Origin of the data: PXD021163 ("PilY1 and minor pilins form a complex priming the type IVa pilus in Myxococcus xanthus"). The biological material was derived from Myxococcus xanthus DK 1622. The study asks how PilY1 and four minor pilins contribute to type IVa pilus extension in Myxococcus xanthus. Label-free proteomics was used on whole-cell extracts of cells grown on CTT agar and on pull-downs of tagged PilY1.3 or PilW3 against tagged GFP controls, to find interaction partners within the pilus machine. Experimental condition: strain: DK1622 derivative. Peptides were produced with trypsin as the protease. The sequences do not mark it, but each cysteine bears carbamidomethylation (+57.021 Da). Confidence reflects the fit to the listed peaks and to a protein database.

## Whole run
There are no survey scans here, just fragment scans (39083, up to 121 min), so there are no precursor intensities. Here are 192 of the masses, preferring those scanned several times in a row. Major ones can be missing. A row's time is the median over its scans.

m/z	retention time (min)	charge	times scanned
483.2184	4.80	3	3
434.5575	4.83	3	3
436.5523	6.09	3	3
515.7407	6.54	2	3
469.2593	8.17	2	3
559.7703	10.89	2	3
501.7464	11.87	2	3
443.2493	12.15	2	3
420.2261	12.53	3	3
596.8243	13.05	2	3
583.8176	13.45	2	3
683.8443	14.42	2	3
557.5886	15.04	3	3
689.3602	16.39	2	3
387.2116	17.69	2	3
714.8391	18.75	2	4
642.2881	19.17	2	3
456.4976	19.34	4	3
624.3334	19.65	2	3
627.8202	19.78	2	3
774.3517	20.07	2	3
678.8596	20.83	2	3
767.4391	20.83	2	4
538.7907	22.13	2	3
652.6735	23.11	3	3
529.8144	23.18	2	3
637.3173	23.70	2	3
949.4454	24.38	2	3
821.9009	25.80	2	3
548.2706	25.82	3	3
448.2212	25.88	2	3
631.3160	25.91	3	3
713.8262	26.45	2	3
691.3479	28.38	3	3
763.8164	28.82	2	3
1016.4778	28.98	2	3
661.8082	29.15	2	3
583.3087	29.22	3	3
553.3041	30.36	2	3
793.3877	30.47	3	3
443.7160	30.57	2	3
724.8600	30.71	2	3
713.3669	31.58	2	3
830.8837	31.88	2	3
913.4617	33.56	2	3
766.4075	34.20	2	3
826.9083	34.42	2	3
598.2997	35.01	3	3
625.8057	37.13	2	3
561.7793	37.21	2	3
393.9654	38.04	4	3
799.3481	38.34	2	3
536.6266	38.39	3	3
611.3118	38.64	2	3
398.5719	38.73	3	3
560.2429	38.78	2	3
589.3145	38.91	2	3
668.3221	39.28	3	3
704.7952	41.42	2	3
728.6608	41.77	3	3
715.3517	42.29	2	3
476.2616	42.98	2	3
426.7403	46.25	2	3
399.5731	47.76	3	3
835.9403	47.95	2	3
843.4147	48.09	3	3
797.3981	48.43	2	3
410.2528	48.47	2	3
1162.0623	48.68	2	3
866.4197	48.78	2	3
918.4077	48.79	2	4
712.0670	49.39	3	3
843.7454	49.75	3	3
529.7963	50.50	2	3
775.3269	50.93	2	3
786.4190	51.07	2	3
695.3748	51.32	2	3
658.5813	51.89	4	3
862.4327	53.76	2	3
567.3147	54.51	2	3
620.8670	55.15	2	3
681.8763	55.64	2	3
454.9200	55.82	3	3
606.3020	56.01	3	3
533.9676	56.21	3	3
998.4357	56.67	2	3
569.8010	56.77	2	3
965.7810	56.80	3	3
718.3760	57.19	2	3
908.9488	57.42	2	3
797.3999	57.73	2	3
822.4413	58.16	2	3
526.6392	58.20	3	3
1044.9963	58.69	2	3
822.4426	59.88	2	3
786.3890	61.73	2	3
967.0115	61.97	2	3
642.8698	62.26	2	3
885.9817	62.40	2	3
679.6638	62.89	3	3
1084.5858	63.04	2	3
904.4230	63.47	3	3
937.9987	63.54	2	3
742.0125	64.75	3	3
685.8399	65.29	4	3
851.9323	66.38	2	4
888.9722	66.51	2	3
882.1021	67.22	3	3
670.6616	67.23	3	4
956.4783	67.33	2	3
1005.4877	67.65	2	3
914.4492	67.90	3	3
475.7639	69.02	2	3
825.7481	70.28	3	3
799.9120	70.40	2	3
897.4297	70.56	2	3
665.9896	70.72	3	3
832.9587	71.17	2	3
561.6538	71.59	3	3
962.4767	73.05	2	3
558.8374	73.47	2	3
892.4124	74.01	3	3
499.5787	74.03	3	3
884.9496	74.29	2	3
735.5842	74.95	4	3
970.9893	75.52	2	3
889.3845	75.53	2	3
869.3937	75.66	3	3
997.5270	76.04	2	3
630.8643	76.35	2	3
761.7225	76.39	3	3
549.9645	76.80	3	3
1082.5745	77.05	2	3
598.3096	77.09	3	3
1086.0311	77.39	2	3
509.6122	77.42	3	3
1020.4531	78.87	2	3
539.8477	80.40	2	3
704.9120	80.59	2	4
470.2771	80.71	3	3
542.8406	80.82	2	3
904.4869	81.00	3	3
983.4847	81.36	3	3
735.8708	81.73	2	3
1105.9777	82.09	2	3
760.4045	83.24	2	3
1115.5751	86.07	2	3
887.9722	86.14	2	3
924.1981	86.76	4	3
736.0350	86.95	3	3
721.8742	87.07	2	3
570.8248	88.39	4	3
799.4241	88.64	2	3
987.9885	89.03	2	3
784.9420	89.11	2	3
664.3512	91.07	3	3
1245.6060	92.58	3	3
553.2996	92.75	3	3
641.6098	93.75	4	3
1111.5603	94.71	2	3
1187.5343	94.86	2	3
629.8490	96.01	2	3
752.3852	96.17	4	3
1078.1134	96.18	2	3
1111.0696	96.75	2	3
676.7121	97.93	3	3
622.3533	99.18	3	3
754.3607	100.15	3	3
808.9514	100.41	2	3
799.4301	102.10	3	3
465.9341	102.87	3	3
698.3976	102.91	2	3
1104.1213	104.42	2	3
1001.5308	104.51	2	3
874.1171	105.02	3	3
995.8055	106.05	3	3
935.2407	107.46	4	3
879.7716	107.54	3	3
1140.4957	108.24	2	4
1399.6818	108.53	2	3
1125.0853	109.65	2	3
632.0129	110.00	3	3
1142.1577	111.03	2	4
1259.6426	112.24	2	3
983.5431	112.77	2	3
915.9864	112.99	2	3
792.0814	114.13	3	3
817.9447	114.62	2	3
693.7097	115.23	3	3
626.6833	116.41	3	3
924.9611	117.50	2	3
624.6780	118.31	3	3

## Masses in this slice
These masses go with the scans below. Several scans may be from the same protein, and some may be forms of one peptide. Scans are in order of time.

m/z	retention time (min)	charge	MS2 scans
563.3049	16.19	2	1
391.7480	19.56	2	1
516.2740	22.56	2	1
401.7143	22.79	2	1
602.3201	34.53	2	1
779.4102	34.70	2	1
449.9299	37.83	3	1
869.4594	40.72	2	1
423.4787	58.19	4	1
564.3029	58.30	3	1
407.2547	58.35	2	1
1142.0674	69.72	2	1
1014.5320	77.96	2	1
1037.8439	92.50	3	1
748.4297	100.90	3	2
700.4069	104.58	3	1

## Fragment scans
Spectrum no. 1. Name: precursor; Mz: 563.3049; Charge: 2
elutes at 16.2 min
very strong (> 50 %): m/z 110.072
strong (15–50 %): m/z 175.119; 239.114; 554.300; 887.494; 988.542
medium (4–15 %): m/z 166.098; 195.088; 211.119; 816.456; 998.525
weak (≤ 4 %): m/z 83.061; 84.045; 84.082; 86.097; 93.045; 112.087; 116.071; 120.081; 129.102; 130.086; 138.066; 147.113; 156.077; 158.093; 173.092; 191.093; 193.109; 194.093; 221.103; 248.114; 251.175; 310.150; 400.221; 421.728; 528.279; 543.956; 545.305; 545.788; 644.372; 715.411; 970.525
Identified fragments: imm. E-H2O at 84.045, imm. L/I at 86.097, imm. H at 110.072, imm. R-NH3 at 112.087, y1-NH3+ at 158.093, internal TA at 173.092, y1+ at 175.119, a2+ at 211.119, b2-H2O+ at 221.103, b2+ at 239.114, b3+ at 310.150, y3-NH3+ at 400.221, y4-NH3+ at 528.279, y4+ at 545.305, p-H2O++ at 554.300, y5+ at 644.372, y6+ at 715.411, y7+ at 816.456, y8+ at 887.494, y9-H2O+ at 970.525, y9+ at 988.542
Match: HTATAVQLER
Match probability: 99%
Other candidates: none found
Protein: histidine kinase (MXAN_0733, Q1DEC4)

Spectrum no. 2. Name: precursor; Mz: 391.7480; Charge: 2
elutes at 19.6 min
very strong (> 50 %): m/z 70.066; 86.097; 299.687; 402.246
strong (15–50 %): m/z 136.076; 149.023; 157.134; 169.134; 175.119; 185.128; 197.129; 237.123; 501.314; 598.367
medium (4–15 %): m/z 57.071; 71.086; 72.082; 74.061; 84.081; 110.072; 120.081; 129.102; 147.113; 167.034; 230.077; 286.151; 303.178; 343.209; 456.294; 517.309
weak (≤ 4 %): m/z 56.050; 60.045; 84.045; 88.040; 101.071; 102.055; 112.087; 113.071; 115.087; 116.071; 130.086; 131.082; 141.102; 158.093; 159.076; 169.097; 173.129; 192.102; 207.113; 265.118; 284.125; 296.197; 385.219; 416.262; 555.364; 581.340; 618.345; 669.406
Identified fragments: imm. P at 70.066, imm. V at 72.082, imm. Q-NH3 at 84.045, imm. L/I at 86.097, imm. Q at 101.071, imm. R-NH3 at 112.087, internal AP-CO at 141.102, a2+ at 157.134, y1-NH3+ at 158.093, internal AP at 169.097, internal PV-CO at 169.134, y1+ at 175.119, b2+ at 185.128, internal PV at 197.129, y2-NH3+ at 286.151, internal PVV at 296.197, y5++ at 299.687, y2+ at 303.178, y3-NH3+ at 385.219, y3+ at 402.246, y4+ at 501.314, y5-NH3+ at 581.340, y5+ at 598.367, y6+ at 669.406
Match: LAPVVQR
Match probability: 99%
Other candidates: none found
Protein: histidine kinase (MXAN_0733, Q1DEC4)

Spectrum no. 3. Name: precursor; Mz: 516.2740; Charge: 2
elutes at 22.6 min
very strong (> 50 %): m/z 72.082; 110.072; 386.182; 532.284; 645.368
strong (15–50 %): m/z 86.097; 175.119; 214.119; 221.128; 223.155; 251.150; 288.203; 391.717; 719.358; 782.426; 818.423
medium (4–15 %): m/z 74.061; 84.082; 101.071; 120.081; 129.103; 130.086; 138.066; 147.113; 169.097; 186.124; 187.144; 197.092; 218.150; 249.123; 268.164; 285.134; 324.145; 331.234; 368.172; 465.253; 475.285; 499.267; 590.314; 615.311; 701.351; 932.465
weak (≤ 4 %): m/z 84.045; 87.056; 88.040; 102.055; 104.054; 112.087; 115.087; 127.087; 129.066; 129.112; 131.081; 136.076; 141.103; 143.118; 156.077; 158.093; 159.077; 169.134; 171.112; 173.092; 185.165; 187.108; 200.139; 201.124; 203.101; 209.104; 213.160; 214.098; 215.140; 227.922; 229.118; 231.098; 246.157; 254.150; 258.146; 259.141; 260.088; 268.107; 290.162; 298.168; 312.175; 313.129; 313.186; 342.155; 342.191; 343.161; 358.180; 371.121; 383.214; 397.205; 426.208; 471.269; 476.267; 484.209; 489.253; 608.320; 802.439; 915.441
Identified fragments: imm. V at 72.082, imm. E-H2O at 84.045, imm. K-NH3 at 84.082, imm. L/I at 86.097, imm. N at 87.056, imm. E at 102.055, y1-H2O+ at 129.103, y1-NH3+ at 130.086, y1+ at 147.113, a2+ at 186.124, b2-NH3+ at 197.092, y2-H2O+ at 200.139, y2-NH3+ at 201.124, b2+ at 214.119, y2+ at 218.150, internal GSL at 258.146, internal N(+0.98)GS at 260.088, b3+ at 313.186, y3+ at 331.234, internal NVE at 343.161, y5+ at 475.285, y6+ at 590.314, y7-H2O+ at 701.351, y7+ at 719.358, y8+ at 818.423, y9-NH3+ at 915.441, y9+ at 932.465
Match: VNVEN(+0.98)GSLAK
Match probability: 99%
Other candidates: none found
Protein: Fumarate hydratase class II (fumC, P95331)

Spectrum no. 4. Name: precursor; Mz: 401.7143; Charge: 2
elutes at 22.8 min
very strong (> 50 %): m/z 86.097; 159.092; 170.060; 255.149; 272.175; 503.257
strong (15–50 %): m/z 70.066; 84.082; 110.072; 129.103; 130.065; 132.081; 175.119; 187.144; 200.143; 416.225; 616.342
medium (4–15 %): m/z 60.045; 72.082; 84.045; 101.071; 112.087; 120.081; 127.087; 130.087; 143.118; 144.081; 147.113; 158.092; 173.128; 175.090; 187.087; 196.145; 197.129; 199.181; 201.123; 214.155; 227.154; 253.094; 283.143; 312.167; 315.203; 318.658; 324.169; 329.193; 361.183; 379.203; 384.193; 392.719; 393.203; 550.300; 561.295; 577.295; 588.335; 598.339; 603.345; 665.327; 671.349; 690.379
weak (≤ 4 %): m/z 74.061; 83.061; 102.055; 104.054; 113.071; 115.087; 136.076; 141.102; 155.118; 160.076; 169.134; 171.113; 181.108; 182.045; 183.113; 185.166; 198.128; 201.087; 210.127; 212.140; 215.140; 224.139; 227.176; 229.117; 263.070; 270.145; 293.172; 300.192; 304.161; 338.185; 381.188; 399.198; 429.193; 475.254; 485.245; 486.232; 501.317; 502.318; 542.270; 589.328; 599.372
Identified fragments: imm. S at 60.045, imm. P at 70.066, imm. L/I at 86.097, imm. R-NH3 at 112.087, y1-NH3+ at 158.092, imm. W at 159.092, internal LS-CO at 173.128, y1+ at 175.119, internal LS-H2O at 183.113, internal LS at 201.123, y2-NH3+ at 255.149, y2+ at 272.175, y3-NH3+ at 312.167, y3+ at 329.193, p-NH3++ at 393.203, y4-NH3+ at 399.198, y4+ at 416.225, y5-H2O+ at 485.245, y5-NH3+ at 486.232, y5+ at 503.257, y6+ at 616.342
Match: WLSSGPR
Match probability: 99%
Other candidates: none found
Protein: Fumarate hydratase class II (fumC, P95331)

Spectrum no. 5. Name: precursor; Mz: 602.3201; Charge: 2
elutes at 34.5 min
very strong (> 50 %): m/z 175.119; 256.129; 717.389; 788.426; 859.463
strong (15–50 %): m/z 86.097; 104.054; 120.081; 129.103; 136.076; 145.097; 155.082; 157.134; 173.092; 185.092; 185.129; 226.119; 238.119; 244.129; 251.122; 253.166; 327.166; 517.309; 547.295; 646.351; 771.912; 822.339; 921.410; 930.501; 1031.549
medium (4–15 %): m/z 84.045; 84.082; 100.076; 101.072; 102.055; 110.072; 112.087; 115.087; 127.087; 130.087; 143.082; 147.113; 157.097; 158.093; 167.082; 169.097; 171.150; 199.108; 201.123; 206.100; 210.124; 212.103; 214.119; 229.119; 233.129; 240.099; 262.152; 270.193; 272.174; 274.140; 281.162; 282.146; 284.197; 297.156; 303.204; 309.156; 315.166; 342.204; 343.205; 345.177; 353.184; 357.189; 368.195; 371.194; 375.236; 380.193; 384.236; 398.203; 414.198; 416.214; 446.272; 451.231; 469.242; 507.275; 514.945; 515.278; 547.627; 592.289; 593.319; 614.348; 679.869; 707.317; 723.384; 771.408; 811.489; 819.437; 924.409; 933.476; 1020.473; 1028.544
Identified fragments: imm. E-H2O at 84.045, imm. L/I at 86.097, imm. E at 102.055, imm. R-NH3 at 112.087, internal AA-CO at 115.087, internal AA at 143.082, a2+ at 145.097, b2-H2O+ at 155.082, internal AL-CO at 157.134, y1-NH3+ at 158.093, b2+ at 173.092, y1+ at 175.119, internal AL at 185.129, internal LS at 201.123, internal AAA at 214.119, internal TAA-H2O at 226.119, internal TAA at 244.129, b3-H2O+ at 256.129, y2+ at 262.152, b3+ at 274.140, y6-NH3++ at 315.166, b4-H2O+ at 327.166, b4+ at 345.177, y3+ at 375.236, b5-H2O+ at 398.203, b5+ at 416.214, y4+ at 446.272, b6-H2O+ at 469.242, y11-H2O++ at 507.275, y5+ at 517.309, p-H2O++ at 593.319, y6+ at 646.351, y7+ at 717.389, y8+ at 788.426, y9+ at 859.463, y10+ at 930.501, y11+ at 1031.549
Match: ATTAAAAEAALSR
Match probability: 99%
Other candidates: none found
Protein: histidine kinase (MXAN_0733, Q1DEC4)

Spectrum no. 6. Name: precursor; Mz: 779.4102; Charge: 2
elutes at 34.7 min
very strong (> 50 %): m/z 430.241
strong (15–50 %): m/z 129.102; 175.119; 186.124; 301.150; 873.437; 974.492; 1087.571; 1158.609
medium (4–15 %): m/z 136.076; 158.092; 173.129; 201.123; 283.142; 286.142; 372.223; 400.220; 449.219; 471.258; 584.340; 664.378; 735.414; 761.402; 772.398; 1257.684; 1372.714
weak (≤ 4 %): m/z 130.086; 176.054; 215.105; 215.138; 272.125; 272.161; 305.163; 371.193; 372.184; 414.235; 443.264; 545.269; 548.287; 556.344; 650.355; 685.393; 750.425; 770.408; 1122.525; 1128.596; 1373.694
Identified fragments: y1-NH3+ at 158.092, y1+ at 175.119, b2+ at 186.124, internal DV at 215.105, internal LT at 215.138, b3-H2O+ at 283.142, internal DVA at 286.142, b3+ at 301.150, a4+ at 372.223, b4+ at 400.220, internal KDVA at 414.235, y4+ at 430.241, a5+ at 443.264, b5+ at 471.258, y5+ at 545.269, a6+ at 556.344, b6+ at 584.340, b7+ at 685.393, p-H2O++ at 770.408, y7+ at 772.398, y8+ at 873.437, y9+ at 974.492, y10+ at 1087.571, b11+ at 1128.596, y11+ at 1158.609, y12+ at 1257.684, y13+ at 1372.714
Match: GKDVALTTNIDPSAR
Match probability: 90%
Other candidates: none found
Protein: histidine kinase (MXAN_0733, Q1DEC4)

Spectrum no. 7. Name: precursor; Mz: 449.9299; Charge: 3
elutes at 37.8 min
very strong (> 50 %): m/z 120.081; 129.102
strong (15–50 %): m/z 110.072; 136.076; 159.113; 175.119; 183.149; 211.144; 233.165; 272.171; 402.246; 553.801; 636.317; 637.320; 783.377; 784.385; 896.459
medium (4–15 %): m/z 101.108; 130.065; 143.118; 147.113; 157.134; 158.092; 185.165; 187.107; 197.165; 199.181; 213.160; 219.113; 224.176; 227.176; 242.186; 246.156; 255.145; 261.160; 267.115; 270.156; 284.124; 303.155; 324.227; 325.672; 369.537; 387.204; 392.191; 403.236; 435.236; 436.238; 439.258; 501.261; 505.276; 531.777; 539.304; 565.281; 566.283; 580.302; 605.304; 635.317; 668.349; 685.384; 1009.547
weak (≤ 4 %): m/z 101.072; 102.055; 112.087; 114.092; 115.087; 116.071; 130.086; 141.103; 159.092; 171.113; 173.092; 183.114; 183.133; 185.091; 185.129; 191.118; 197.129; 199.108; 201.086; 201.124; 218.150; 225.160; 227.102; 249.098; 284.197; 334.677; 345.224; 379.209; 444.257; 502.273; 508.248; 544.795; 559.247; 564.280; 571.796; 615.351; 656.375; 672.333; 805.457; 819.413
Identified fragments: a1+ at 101.108, imm. E at 102.055, imm. H at 110.072, imm. R-NH3 at 112.087, y1-NH3+ at 158.092, y1+ at 175.119, b4-NH3++ at 218.150, b2-H2O+ at 224.176, b2-NH3+ at 225.160, b2+ at 242.186, y2+ at 246.156, y5++ at 270.156, internal LPL at 324.227, y6-H2O++ at 325.672, y6++ at 334.677, y3+ at 345.224, y10+++ at 369.537, y7++ at 392.191, y4+ at 402.246, internal PLLD at 439.258, p-NH3+++ at 444.257, y9++ at 505.276, y5+ at 539.304, y10-H2O++ at 544.795, y10++ at 553.801, y6+ at 668.349, y7+ at 783.377, y8+ at 896.459, y9+ at 1009.547
Match: KLPLLDEHGVAR
Match probability: 99%
Other candidates: none found
Protein: histidine kinase (MXAN_0733, Q1DEC4)

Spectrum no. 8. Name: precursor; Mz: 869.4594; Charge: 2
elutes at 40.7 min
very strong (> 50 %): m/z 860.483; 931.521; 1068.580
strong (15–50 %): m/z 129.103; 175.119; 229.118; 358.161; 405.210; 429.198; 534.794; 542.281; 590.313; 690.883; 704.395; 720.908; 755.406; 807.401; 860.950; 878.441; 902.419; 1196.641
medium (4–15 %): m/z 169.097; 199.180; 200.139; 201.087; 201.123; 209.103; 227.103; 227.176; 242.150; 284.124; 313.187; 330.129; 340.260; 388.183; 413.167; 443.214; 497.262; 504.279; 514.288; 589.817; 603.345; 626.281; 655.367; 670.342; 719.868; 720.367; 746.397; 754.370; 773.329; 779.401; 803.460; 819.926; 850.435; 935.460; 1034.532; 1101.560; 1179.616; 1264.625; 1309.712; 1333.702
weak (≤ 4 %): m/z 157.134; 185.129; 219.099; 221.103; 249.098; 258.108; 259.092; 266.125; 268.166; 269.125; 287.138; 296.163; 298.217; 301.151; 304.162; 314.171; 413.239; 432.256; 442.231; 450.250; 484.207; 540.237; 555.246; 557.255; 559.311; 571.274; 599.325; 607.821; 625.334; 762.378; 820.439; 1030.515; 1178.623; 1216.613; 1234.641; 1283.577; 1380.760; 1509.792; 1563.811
Identified fragments: internal AL-CO at 157.134, y1+ at 175.119, internal AL at 185.129, internal EA at 201.087, a2+ at 201.123, internal HA at 209.103, b2+ at 229.118, internal LQ at 242.150, internal EE at 259.092, internal QH at 266.125, y2-NH3+ at 287.138, internal EAL-H2O at 296.163, y2+ at 304.162, internal ALQ at 313.187, internal EAL at 314.171, internal EEA at 330.129, b3+ at 358.161, y3-NH3+ at 388.183, y3+ at 405.210, b4+ at 429.198, internal EALQ at 442.231, internal EEAL at 443.214, internal ALQH at 450.250, y4+ at 504.279, a5+ at 514.288, y10++ at 534.794, b5+ at 542.281, y11-H2O++ at 589.817, y11-NH3++ at 590.313, y5+ at 603.345, y12++ at 655.367, b6+ at 670.342, y13++ at 690.883, y6+ at 704.395, y14-H2O++ at 746.397, y14++ at 755.406, a7+ at 779.401, y7+ at 803.460, b7+ at 807.401, y15++ at 819.926, y8+ at 860.483, p-NH3++ at 860.950, b8+ at 878.441, y9+ at 931.521, b9+ at 935.460, b10+ at 1034.532, y10+ at 1068.580, y11-H2O+ at 1178.623, y11-NH3+ at 1179.616, y11+ at 1196.641, b12+ at 1234.641, y12+ at 1309.712, b13+ at 1333.702, y13+ at 1380.760, y14+ at 1509.792, b15+ at 1563.811
Match: VEEALQHAGVTVVTER
Match probability: 99%
Other candidates: none found
Protein: histidine kinase (MXAN_0733, Q1DEC4)

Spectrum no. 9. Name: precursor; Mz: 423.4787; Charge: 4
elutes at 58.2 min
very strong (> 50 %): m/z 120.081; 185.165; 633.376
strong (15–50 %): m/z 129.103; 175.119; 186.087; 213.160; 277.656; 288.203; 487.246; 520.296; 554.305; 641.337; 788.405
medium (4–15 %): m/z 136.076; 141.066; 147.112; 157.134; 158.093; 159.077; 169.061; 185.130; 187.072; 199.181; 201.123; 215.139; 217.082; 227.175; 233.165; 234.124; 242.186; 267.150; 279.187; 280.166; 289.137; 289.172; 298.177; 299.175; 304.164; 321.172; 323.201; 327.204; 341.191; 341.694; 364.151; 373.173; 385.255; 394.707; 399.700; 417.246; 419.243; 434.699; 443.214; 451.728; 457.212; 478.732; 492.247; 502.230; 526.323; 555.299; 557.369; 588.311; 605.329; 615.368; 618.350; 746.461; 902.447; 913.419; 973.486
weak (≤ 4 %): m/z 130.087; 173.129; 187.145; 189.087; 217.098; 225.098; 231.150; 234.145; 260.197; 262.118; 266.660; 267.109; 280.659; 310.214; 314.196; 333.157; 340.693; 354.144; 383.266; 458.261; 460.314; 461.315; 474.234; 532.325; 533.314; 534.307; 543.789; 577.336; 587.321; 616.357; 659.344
Identified fragments: imm. F at 120.081, y1-NH3+ at 158.093, y1+ at 175.119, b2+ at 242.186, y4++ at 277.656, y2+ at 288.203, y5++ at 321.172, internal ANF at 333.157, internal SHE at 354.144, internal SEF at 364.151, y6++ at 394.707, y3+ at 417.246, y7-NH3++ at 443.214, y7++ at 451.728, b4+ at 458.261, y8-NH3++ at 478.732, y8++ at 487.246, internal KSEF at 492.247, y9++ at 543.789, y4+ at 554.305, a5+ at 577.336, b5-H2O+ at 587.321, b5+ at 605.329, y5+ at 641.337, y6+ at 788.405, y7+ at 902.447, y8+ at 973.486
Match: LKSEFLANFSHEIR
Match probability: 99%
Other candidates: none found
Protein: histidine kinase (MXAN_0733, Q1DEC4)

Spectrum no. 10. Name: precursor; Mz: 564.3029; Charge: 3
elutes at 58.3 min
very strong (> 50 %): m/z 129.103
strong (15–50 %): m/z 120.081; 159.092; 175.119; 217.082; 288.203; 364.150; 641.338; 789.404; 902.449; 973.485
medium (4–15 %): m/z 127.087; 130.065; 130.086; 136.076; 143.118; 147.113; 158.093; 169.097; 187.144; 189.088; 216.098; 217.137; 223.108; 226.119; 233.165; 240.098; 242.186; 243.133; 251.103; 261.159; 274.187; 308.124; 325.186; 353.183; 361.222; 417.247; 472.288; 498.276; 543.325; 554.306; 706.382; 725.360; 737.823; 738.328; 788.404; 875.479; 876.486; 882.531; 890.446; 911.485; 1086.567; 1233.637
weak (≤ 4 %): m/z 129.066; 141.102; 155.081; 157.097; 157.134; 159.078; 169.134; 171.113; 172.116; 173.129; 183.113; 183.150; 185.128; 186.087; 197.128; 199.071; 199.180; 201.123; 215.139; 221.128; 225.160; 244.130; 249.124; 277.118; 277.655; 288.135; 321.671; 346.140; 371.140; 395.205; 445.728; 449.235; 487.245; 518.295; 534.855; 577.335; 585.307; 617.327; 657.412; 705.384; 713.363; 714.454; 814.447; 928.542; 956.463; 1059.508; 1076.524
The same neutral mass as scan 9, in a different charge state and at about the same time. Recurring here: scan 9's y3+, y4+, y4++, y5+, y6+, y7+, y8+ and y8++.
Identified fragments: imm. F at 120.081, y1-NH3+ at 158.093, y1+ at 175.119, b2-NH3+ at 225.160, b2+ at 242.186, y4++ at 277.655, y2+ at 288.203, internal SEF-H2O at 346.140, internal SEF at 364.150, y3+ at 417.247, y8++ at 487.245, y4+ at 554.306, y10++ at 617.327, y5+ at 641.338, y12++ at 725.360, y6+ at 788.404, y13++ at 789.404, y7+ at 902.449, y8-NH3+ at 956.463, y8+ at 973.485, y9+ at 1086.567, y10+ at 1233.637
Match: LKSEFLANFSHEIR
Match probability: 99%
Other candidates: none found
Protein: histidine kinase (MXAN_0733, Q1DEC4)

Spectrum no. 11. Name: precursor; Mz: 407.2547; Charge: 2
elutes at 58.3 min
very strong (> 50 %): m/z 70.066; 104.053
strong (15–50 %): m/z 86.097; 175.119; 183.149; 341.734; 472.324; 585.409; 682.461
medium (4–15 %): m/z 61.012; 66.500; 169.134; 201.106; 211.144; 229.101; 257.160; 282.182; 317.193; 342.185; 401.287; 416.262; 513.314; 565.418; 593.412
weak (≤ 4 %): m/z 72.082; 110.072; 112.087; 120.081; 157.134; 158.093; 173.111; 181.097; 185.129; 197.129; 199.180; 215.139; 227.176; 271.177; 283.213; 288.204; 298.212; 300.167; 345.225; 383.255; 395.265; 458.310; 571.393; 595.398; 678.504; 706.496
Identified fragments: imm. P at 70.066, imm. L/I at 86.097, imm. M at 104.053, imm. R-NH3 at 112.087, internal LA-CO at 157.134, y1-NH3+ at 158.093, y1+ at 175.119, internal PL-CO at 183.149, internal LA at 185.129, internal LI-CO at 199.180, a2+ at 201.106, internal PL at 211.144, internal LI at 227.176, b2+ at 229.101, y2-NH3+ at 271.177, internal PLA at 282.182, y2+ at 288.204, internal LAL at 298.212, y6++ at 341.734, b3+ at 342.185, internal PLAL at 395.265, y3+ at 401.287, y4+ at 472.324, y5+ at 585.409, y6+ at 682.461
Match: MPLALIR
Match probability: 99%
Other candidates: none found
Protein: Fumarate hydratase class II (fumC, P95331)

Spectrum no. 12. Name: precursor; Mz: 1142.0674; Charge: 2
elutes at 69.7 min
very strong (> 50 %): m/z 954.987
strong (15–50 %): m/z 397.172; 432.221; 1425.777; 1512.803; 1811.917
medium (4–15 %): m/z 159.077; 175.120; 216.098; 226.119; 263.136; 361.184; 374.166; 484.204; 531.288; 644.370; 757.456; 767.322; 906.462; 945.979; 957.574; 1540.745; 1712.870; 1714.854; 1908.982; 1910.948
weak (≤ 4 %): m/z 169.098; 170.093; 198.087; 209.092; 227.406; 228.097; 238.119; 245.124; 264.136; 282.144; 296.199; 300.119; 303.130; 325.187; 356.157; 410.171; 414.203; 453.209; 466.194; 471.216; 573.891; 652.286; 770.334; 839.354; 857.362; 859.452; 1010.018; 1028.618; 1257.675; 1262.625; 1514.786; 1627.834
Identified fragments: b2+ at 159.077, internal PA at 169.098, y1+ at 175.120, internal SQ-H2O at 198.087, internal SQ at 216.098, internal QP at 226.119, b3-H2O+ at 228.097, internal PPS-H2O at 264.136, internal PPS at 282.144, internal PSD at 300.119, internal SSQ at 303.130, b4-H2O+ at 356.157, y3+ at 361.184, b4+ at 374.166, internal PPSD at 397.172, y4+ at 432.221, b5-H2O+ at 453.209, b5+ at 471.216, internal PPSDS at 484.204, y5+ at 531.288, y6+ at 644.370, y7+ at 757.456, b8+ at 770.334, b9-H2O+ at 839.354, b9+ at 857.362, y18++ at 906.462, y19-H2O++ at 945.979, y19++ at 954.987, y9+ at 957.574, y20-H2O++ at 1010.018, y10+ at 1028.618, y12+ at 1257.675, y14+ at 1425.777, y15+ at 1512.803, y16+ at 1627.834, y17+ at 1714.854, y18+ at 1811.917, y19+ at 1908.982
Match: ASSQPPSDSPADNASLLLVAGER selected as M+1
Match probability: 99%
Other candidates: none found
Protein: histidine kinase (MXAN_0733, Q1DEC4)

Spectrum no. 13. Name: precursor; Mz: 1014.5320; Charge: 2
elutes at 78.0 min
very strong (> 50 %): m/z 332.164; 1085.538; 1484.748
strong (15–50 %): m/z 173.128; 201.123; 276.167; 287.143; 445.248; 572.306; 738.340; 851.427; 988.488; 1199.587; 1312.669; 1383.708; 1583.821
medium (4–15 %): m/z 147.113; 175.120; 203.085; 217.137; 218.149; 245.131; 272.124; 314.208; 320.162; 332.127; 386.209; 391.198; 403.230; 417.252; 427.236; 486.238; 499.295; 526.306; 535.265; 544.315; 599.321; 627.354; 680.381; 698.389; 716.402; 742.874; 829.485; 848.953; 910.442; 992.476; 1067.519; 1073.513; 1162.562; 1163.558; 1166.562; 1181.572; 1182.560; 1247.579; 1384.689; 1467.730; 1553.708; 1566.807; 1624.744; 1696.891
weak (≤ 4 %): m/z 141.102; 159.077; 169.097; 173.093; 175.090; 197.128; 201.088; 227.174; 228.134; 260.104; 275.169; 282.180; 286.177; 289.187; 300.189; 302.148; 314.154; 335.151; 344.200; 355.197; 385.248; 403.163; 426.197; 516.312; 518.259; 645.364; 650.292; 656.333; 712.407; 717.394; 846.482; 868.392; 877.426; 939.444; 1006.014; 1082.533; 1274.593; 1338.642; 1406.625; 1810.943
Identified fragments: y1+ at 147.113, internal TA at 173.093, a2+ at 173.128, b2+ at 201.123, internal LM-CO at 217.137, y2+ at 218.149, internal LN at 228.134, internal LM at 245.131, internal TAL at 286.177, y3+ at 289.187, b3-H2O+ at 314.154, internal LVT at 314.208, b3+ at 332.164, internal MLV at 344.200, internal LVTA at 385.248, y4+ at 403.230, a4+ at 417.252, b4-H2O+ at 427.236, b4+ at 445.248, y9-NH3++ at 486.238, y5+ at 518.259, b5-H2O+ at 526.306, b5+ at 544.315, b6-H2O+ at 627.354, b6+ at 645.364, b7-H2O+ at 698.389, b7+ at 716.402, y7+ at 738.340, y14++ at 742.874, b8+ at 829.485, y16++ at 848.953, y8+ at 851.427, y9+ at 988.488, p-NH3++ at 1006.014, y10-H2O+ at 1067.519, y10+ at 1085.538, y11-H2O+ at 1181.572, y11-NH3+ at 1182.560, y11+ at 1199.587, y12+ at 1312.669, y13+ at 1383.708, y14-NH3+ at 1467.730, y14+ at 1484.748, y15-NH3+ at 1566.807, y15+ at 1583.821, y16+ at 1696.891
Match: SLMLVTALNPHIGYDNAAK
Match probability: 99%
Other candidates: none found
Protein: Fumarate hydratase class II (fumC, P95331)

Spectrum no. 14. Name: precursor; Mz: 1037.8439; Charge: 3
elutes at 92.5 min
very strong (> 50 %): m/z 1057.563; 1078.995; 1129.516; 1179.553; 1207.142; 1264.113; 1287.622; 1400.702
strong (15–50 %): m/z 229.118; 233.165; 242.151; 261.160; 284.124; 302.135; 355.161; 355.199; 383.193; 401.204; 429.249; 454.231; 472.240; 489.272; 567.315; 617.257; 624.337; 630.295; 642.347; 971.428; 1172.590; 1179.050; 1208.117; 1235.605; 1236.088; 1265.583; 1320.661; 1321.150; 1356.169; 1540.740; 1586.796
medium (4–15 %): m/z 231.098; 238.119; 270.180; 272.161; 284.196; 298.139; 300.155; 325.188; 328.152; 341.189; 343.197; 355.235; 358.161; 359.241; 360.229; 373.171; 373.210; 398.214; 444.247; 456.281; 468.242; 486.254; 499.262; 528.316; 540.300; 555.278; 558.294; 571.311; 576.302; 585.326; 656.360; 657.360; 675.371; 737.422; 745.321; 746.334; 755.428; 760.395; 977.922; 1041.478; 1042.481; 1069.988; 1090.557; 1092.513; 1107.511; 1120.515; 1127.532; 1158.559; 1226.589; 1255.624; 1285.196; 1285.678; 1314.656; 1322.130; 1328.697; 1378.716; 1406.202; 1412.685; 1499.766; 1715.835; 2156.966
Identified fragments: b2+ at 231.098, internal AVA at 242.151, internal GLV at 270.180, internal TAV at 272.161, b3-H2O+ at 284.124, internal VAL at 284.196, b3+ at 302.135, internal TPE at 328.152, y3+ at 341.189, internal TAVA at 343.197, internal PEQ at 355.161, internal AVAL at 355.235, y7++ at 373.171, a4+ at 373.210, b4-H2O+ at 383.193, y4+ at 398.214, b4+ at 401.204, a5+ at 444.247, b5-H2O+ at 454.231, b5+ at 472.240, y5+ at 499.262, b6-H2O+ at 567.315, b6+ at 585.326, internal PEQFD at 617.257, b7-H2O+ at 624.337, y6+ at 630.295, b7+ at 642.347, b8-H2O+ at 737.422, y7+ at 745.321, b8+ at 755.428, y9+ at 971.428, y18-H2O++ at 1069.988, y18++ at 1078.995, y19-H2O++ at 1120.515, y10+ at 1127.532, y19++ at 1129.516, y20++ at 1179.050, y20++ isotope at 1179.553, y11+ at 1226.589, y21++ at 1235.605, y22++ at 1264.113, y23++ at 1320.661, y24++ at 1356.169, y12+ at 1412.685, y13+ at 1540.740, y18+ at 2156.966
Match: ETAVALGLVTPEQFDQWVRPEDMTGHKG
Match probability: 99%
Other candidates: none found
Protein: Fumarate hydratase class II (fumC, P95331)
Likely also present: FLVESVLDDPSLNTADALR, charge 2, m/z 1038.04; its peaks: b2+ at 261.160, y3+ at 359.241, b3+ at 360.229, b4+ at 489.272, b5+ at 576.302, b6+ at 675.371, y7+ at 760.395, y10+ at 1057.563, y11+ at 1172.590, y12+ at 1287.622, y13+ at 1400.702, y14+ at 1499.766, y15+ at 1586.796, y16+ at 1715.835

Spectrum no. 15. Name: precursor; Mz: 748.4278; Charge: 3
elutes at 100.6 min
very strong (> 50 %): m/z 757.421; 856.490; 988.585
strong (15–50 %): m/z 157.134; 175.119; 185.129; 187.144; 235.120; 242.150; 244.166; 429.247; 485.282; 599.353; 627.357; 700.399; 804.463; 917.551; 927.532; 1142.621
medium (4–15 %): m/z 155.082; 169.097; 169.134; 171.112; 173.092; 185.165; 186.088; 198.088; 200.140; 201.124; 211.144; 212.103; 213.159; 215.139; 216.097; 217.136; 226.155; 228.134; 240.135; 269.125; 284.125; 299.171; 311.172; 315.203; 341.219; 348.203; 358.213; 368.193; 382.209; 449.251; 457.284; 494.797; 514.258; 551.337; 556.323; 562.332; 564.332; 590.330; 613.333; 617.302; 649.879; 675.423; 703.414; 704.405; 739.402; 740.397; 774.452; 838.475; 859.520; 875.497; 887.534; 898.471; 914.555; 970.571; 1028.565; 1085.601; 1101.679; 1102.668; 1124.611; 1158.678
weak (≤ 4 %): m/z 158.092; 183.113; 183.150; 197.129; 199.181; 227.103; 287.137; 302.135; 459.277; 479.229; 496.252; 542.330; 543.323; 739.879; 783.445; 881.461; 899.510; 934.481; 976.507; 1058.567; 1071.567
Identified fragments: internal TA-H2O at 155.082, internal LA-CO at 157.134, internal NA-CO at 158.092, internal AP at 169.097, internal LG at 171.112, internal TA at 173.092, internal LP-CO at 183.150, internal LA at 185.129, internal NA at 186.088, a2+ at 187.144, b2-H2O+ at 197.129, internal GGT-H2O at 198.088, internal LN-CO at 200.140, internal LP at 211.144, b2+ at 215.139, internal GGT at 216.097, y2-H2O+ at 226.155, internal LN at 228.134, internal PH at 235.120, internal ALG at 242.150, y2+ at 244.166, internal GGTA at 287.137, internal LNA at 299.171, y3+ at 315.203, internal LPH at 348.203, y4+ at 429.247, b4+ at 449.251, b8++ at 459.277, b9++ at 494.797, y5+ at 542.330, b10++ at 551.337, b5+ at 562.332, internal PHLLE at 590.330, y6+ at 599.353, b13-H2O++ at 649.879, b6+ at 675.423, y7+ at 700.399, internal PHLLEL at 703.414, y8-H2O+ at 739.402, y8-NH3+ at 740.397, y8+ at 757.421, b7+ at 804.463, y9-H2O+ at 838.475, y9+ at 856.490, b8+ at 917.551, y10+ at 927.532, b9-H2O+ at 970.571, b9+ at 988.585, y11+ at 1028.565, y12+ at 1085.601, b10+ at 1101.679, y13-H2O+ at 1124.611, y13+ at 1142.621, b11+ at 1158.678
Match: TLPHLLELALGGTAVGTGLNAPK
Match probability: 99%
Other candidates: none found
Protein: Fumarate hydratase class II (fumC, P95331)

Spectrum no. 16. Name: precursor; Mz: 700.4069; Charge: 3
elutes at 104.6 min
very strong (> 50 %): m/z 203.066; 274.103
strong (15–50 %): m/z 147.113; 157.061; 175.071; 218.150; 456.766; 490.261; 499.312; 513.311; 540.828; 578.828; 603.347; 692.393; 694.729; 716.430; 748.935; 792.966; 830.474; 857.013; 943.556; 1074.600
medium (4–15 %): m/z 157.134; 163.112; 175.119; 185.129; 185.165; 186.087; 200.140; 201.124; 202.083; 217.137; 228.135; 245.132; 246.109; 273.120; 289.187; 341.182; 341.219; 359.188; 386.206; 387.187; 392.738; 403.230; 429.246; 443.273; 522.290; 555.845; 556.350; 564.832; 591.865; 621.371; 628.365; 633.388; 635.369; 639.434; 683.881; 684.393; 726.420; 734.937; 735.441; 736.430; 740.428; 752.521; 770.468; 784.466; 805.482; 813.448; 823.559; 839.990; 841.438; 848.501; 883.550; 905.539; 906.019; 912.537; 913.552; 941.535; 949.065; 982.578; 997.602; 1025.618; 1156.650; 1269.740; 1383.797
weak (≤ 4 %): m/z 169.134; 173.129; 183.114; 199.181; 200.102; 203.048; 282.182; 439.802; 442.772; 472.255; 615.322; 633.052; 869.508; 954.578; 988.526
Identified fragments: y1+ at 147.113, internal AL-CO at 157.134, a2+ at 175.071, internal AL at 185.129, internal NA at 186.087, y2-H2O+ at 200.140, y2-NH3+ at 201.124, internal SN at 202.083, b2+ at 203.066, internal IM-CO at 217.137, y2+ at 218.150, internal LN at 228.135, internal IM at 245.132, a3+ at 246.109, internal SNA at 273.120, b3+ at 274.103, y3+ at 289.187, internal LNL at 341.219, y4-NH3+ at 386.206, b4+ at 387.187, b7++ at 392.738, y4+ at 403.230, b8++ at 456.766, y5-H2O+ at 472.255, y5+ at 490.261, b9++ at 513.311, b10++ at 578.828, y6+ at 603.347, b6+ at 628.365, y17+++ at 633.052, y17+++ isotope at 633.388, b11++ at 635.369, b12-NH3++ at 683.881, b12++ at 692.393, p-NH3+++ at 694.729, y7+ at 716.430, y13++ at 736.430, b13-NH3++ at 740.428, b13++ at 748.935, b7+ at 784.466, y14++ at 792.966, b14++ at 805.482, y8-NH3+ at 813.448, y8+ at 830.474, b15-H2O++ at 839.990, y15-NH3++ at 848.501, y15++ at 857.013, b16++ at 906.019, y16++ at 913.552, b17++ at 941.535, y9+ at 943.556, y17++ at 949.065, b9+ at 1025.618, y10+ at 1074.600, b10+ at 1156.650, b11+ at 1269.740
Match: SDALKLRQIMLNLLSNAAK
Match probability: 99%
Other candidates: none found
Protein: histidine kinase (MXAN_0733, Q1DEC4)

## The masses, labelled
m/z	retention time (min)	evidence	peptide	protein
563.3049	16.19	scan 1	HTATAVQLER	histidine kinase (Q1DEC4)
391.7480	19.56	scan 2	LAPVVQR	histidine kinase (Q1DEC4)
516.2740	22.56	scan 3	VNVEN(+0.98)GSLAK	fumC
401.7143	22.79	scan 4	WLSSGPR	fumC
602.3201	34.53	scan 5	ATTAAAAEAALSR	histidine kinase (Q1DEC4)
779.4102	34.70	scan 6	GKDVALTTNIDPSAR	histidine kinase (Q1DEC4)
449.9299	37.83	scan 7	KLPLLDEHGVAR	histidine kinase (Q1DEC4)
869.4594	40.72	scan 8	VEEALQHAGVTVVTER	histidine kinase (Q1DEC4)
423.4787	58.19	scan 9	LKSEFLANFSHEIR	histidine kinase (Q1DEC4)
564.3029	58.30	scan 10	LKSEFLANFSHEIR	histidine kinase (Q1DEC4)
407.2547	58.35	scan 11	MPLALIR	fumC
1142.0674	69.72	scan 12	ASSQPPSDSPADNASLLLVAGER selected as M+1	histidine kinase (Q1DEC4)
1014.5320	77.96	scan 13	SLMLVTALNPHIGYDNAAK	fumC
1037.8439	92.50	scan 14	ETAVALGLVTPEQFDQWVRPEDMTGHKG	fumC
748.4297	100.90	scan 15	TLPHLLELALGGTAVGTGLNAPK	fumC
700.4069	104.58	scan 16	SDALKLRQIMLNLLSNAAK	histidine kinase (Q1DEC4)

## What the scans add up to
- Scans 1, 2, 5, 6, 7, 8, 9, 10, 12 and 16: 9 peptides of histidine kinase (MXAN_0733, Q1DEC4). These scans cover residues 2-24, 29-57, 121-127, 138-147, 241-252, 350-363, 446-460 and 464-482 of its 981 residues.
- Scans 3, 4, 11, 13, 14 and 15: 6 peptides of Fumarate hydratase class II (fumC, P95331). These scans cover residues 42-48, 60-69, 220-242, 299-305, 407-425 and 439-466 of its 466 residues.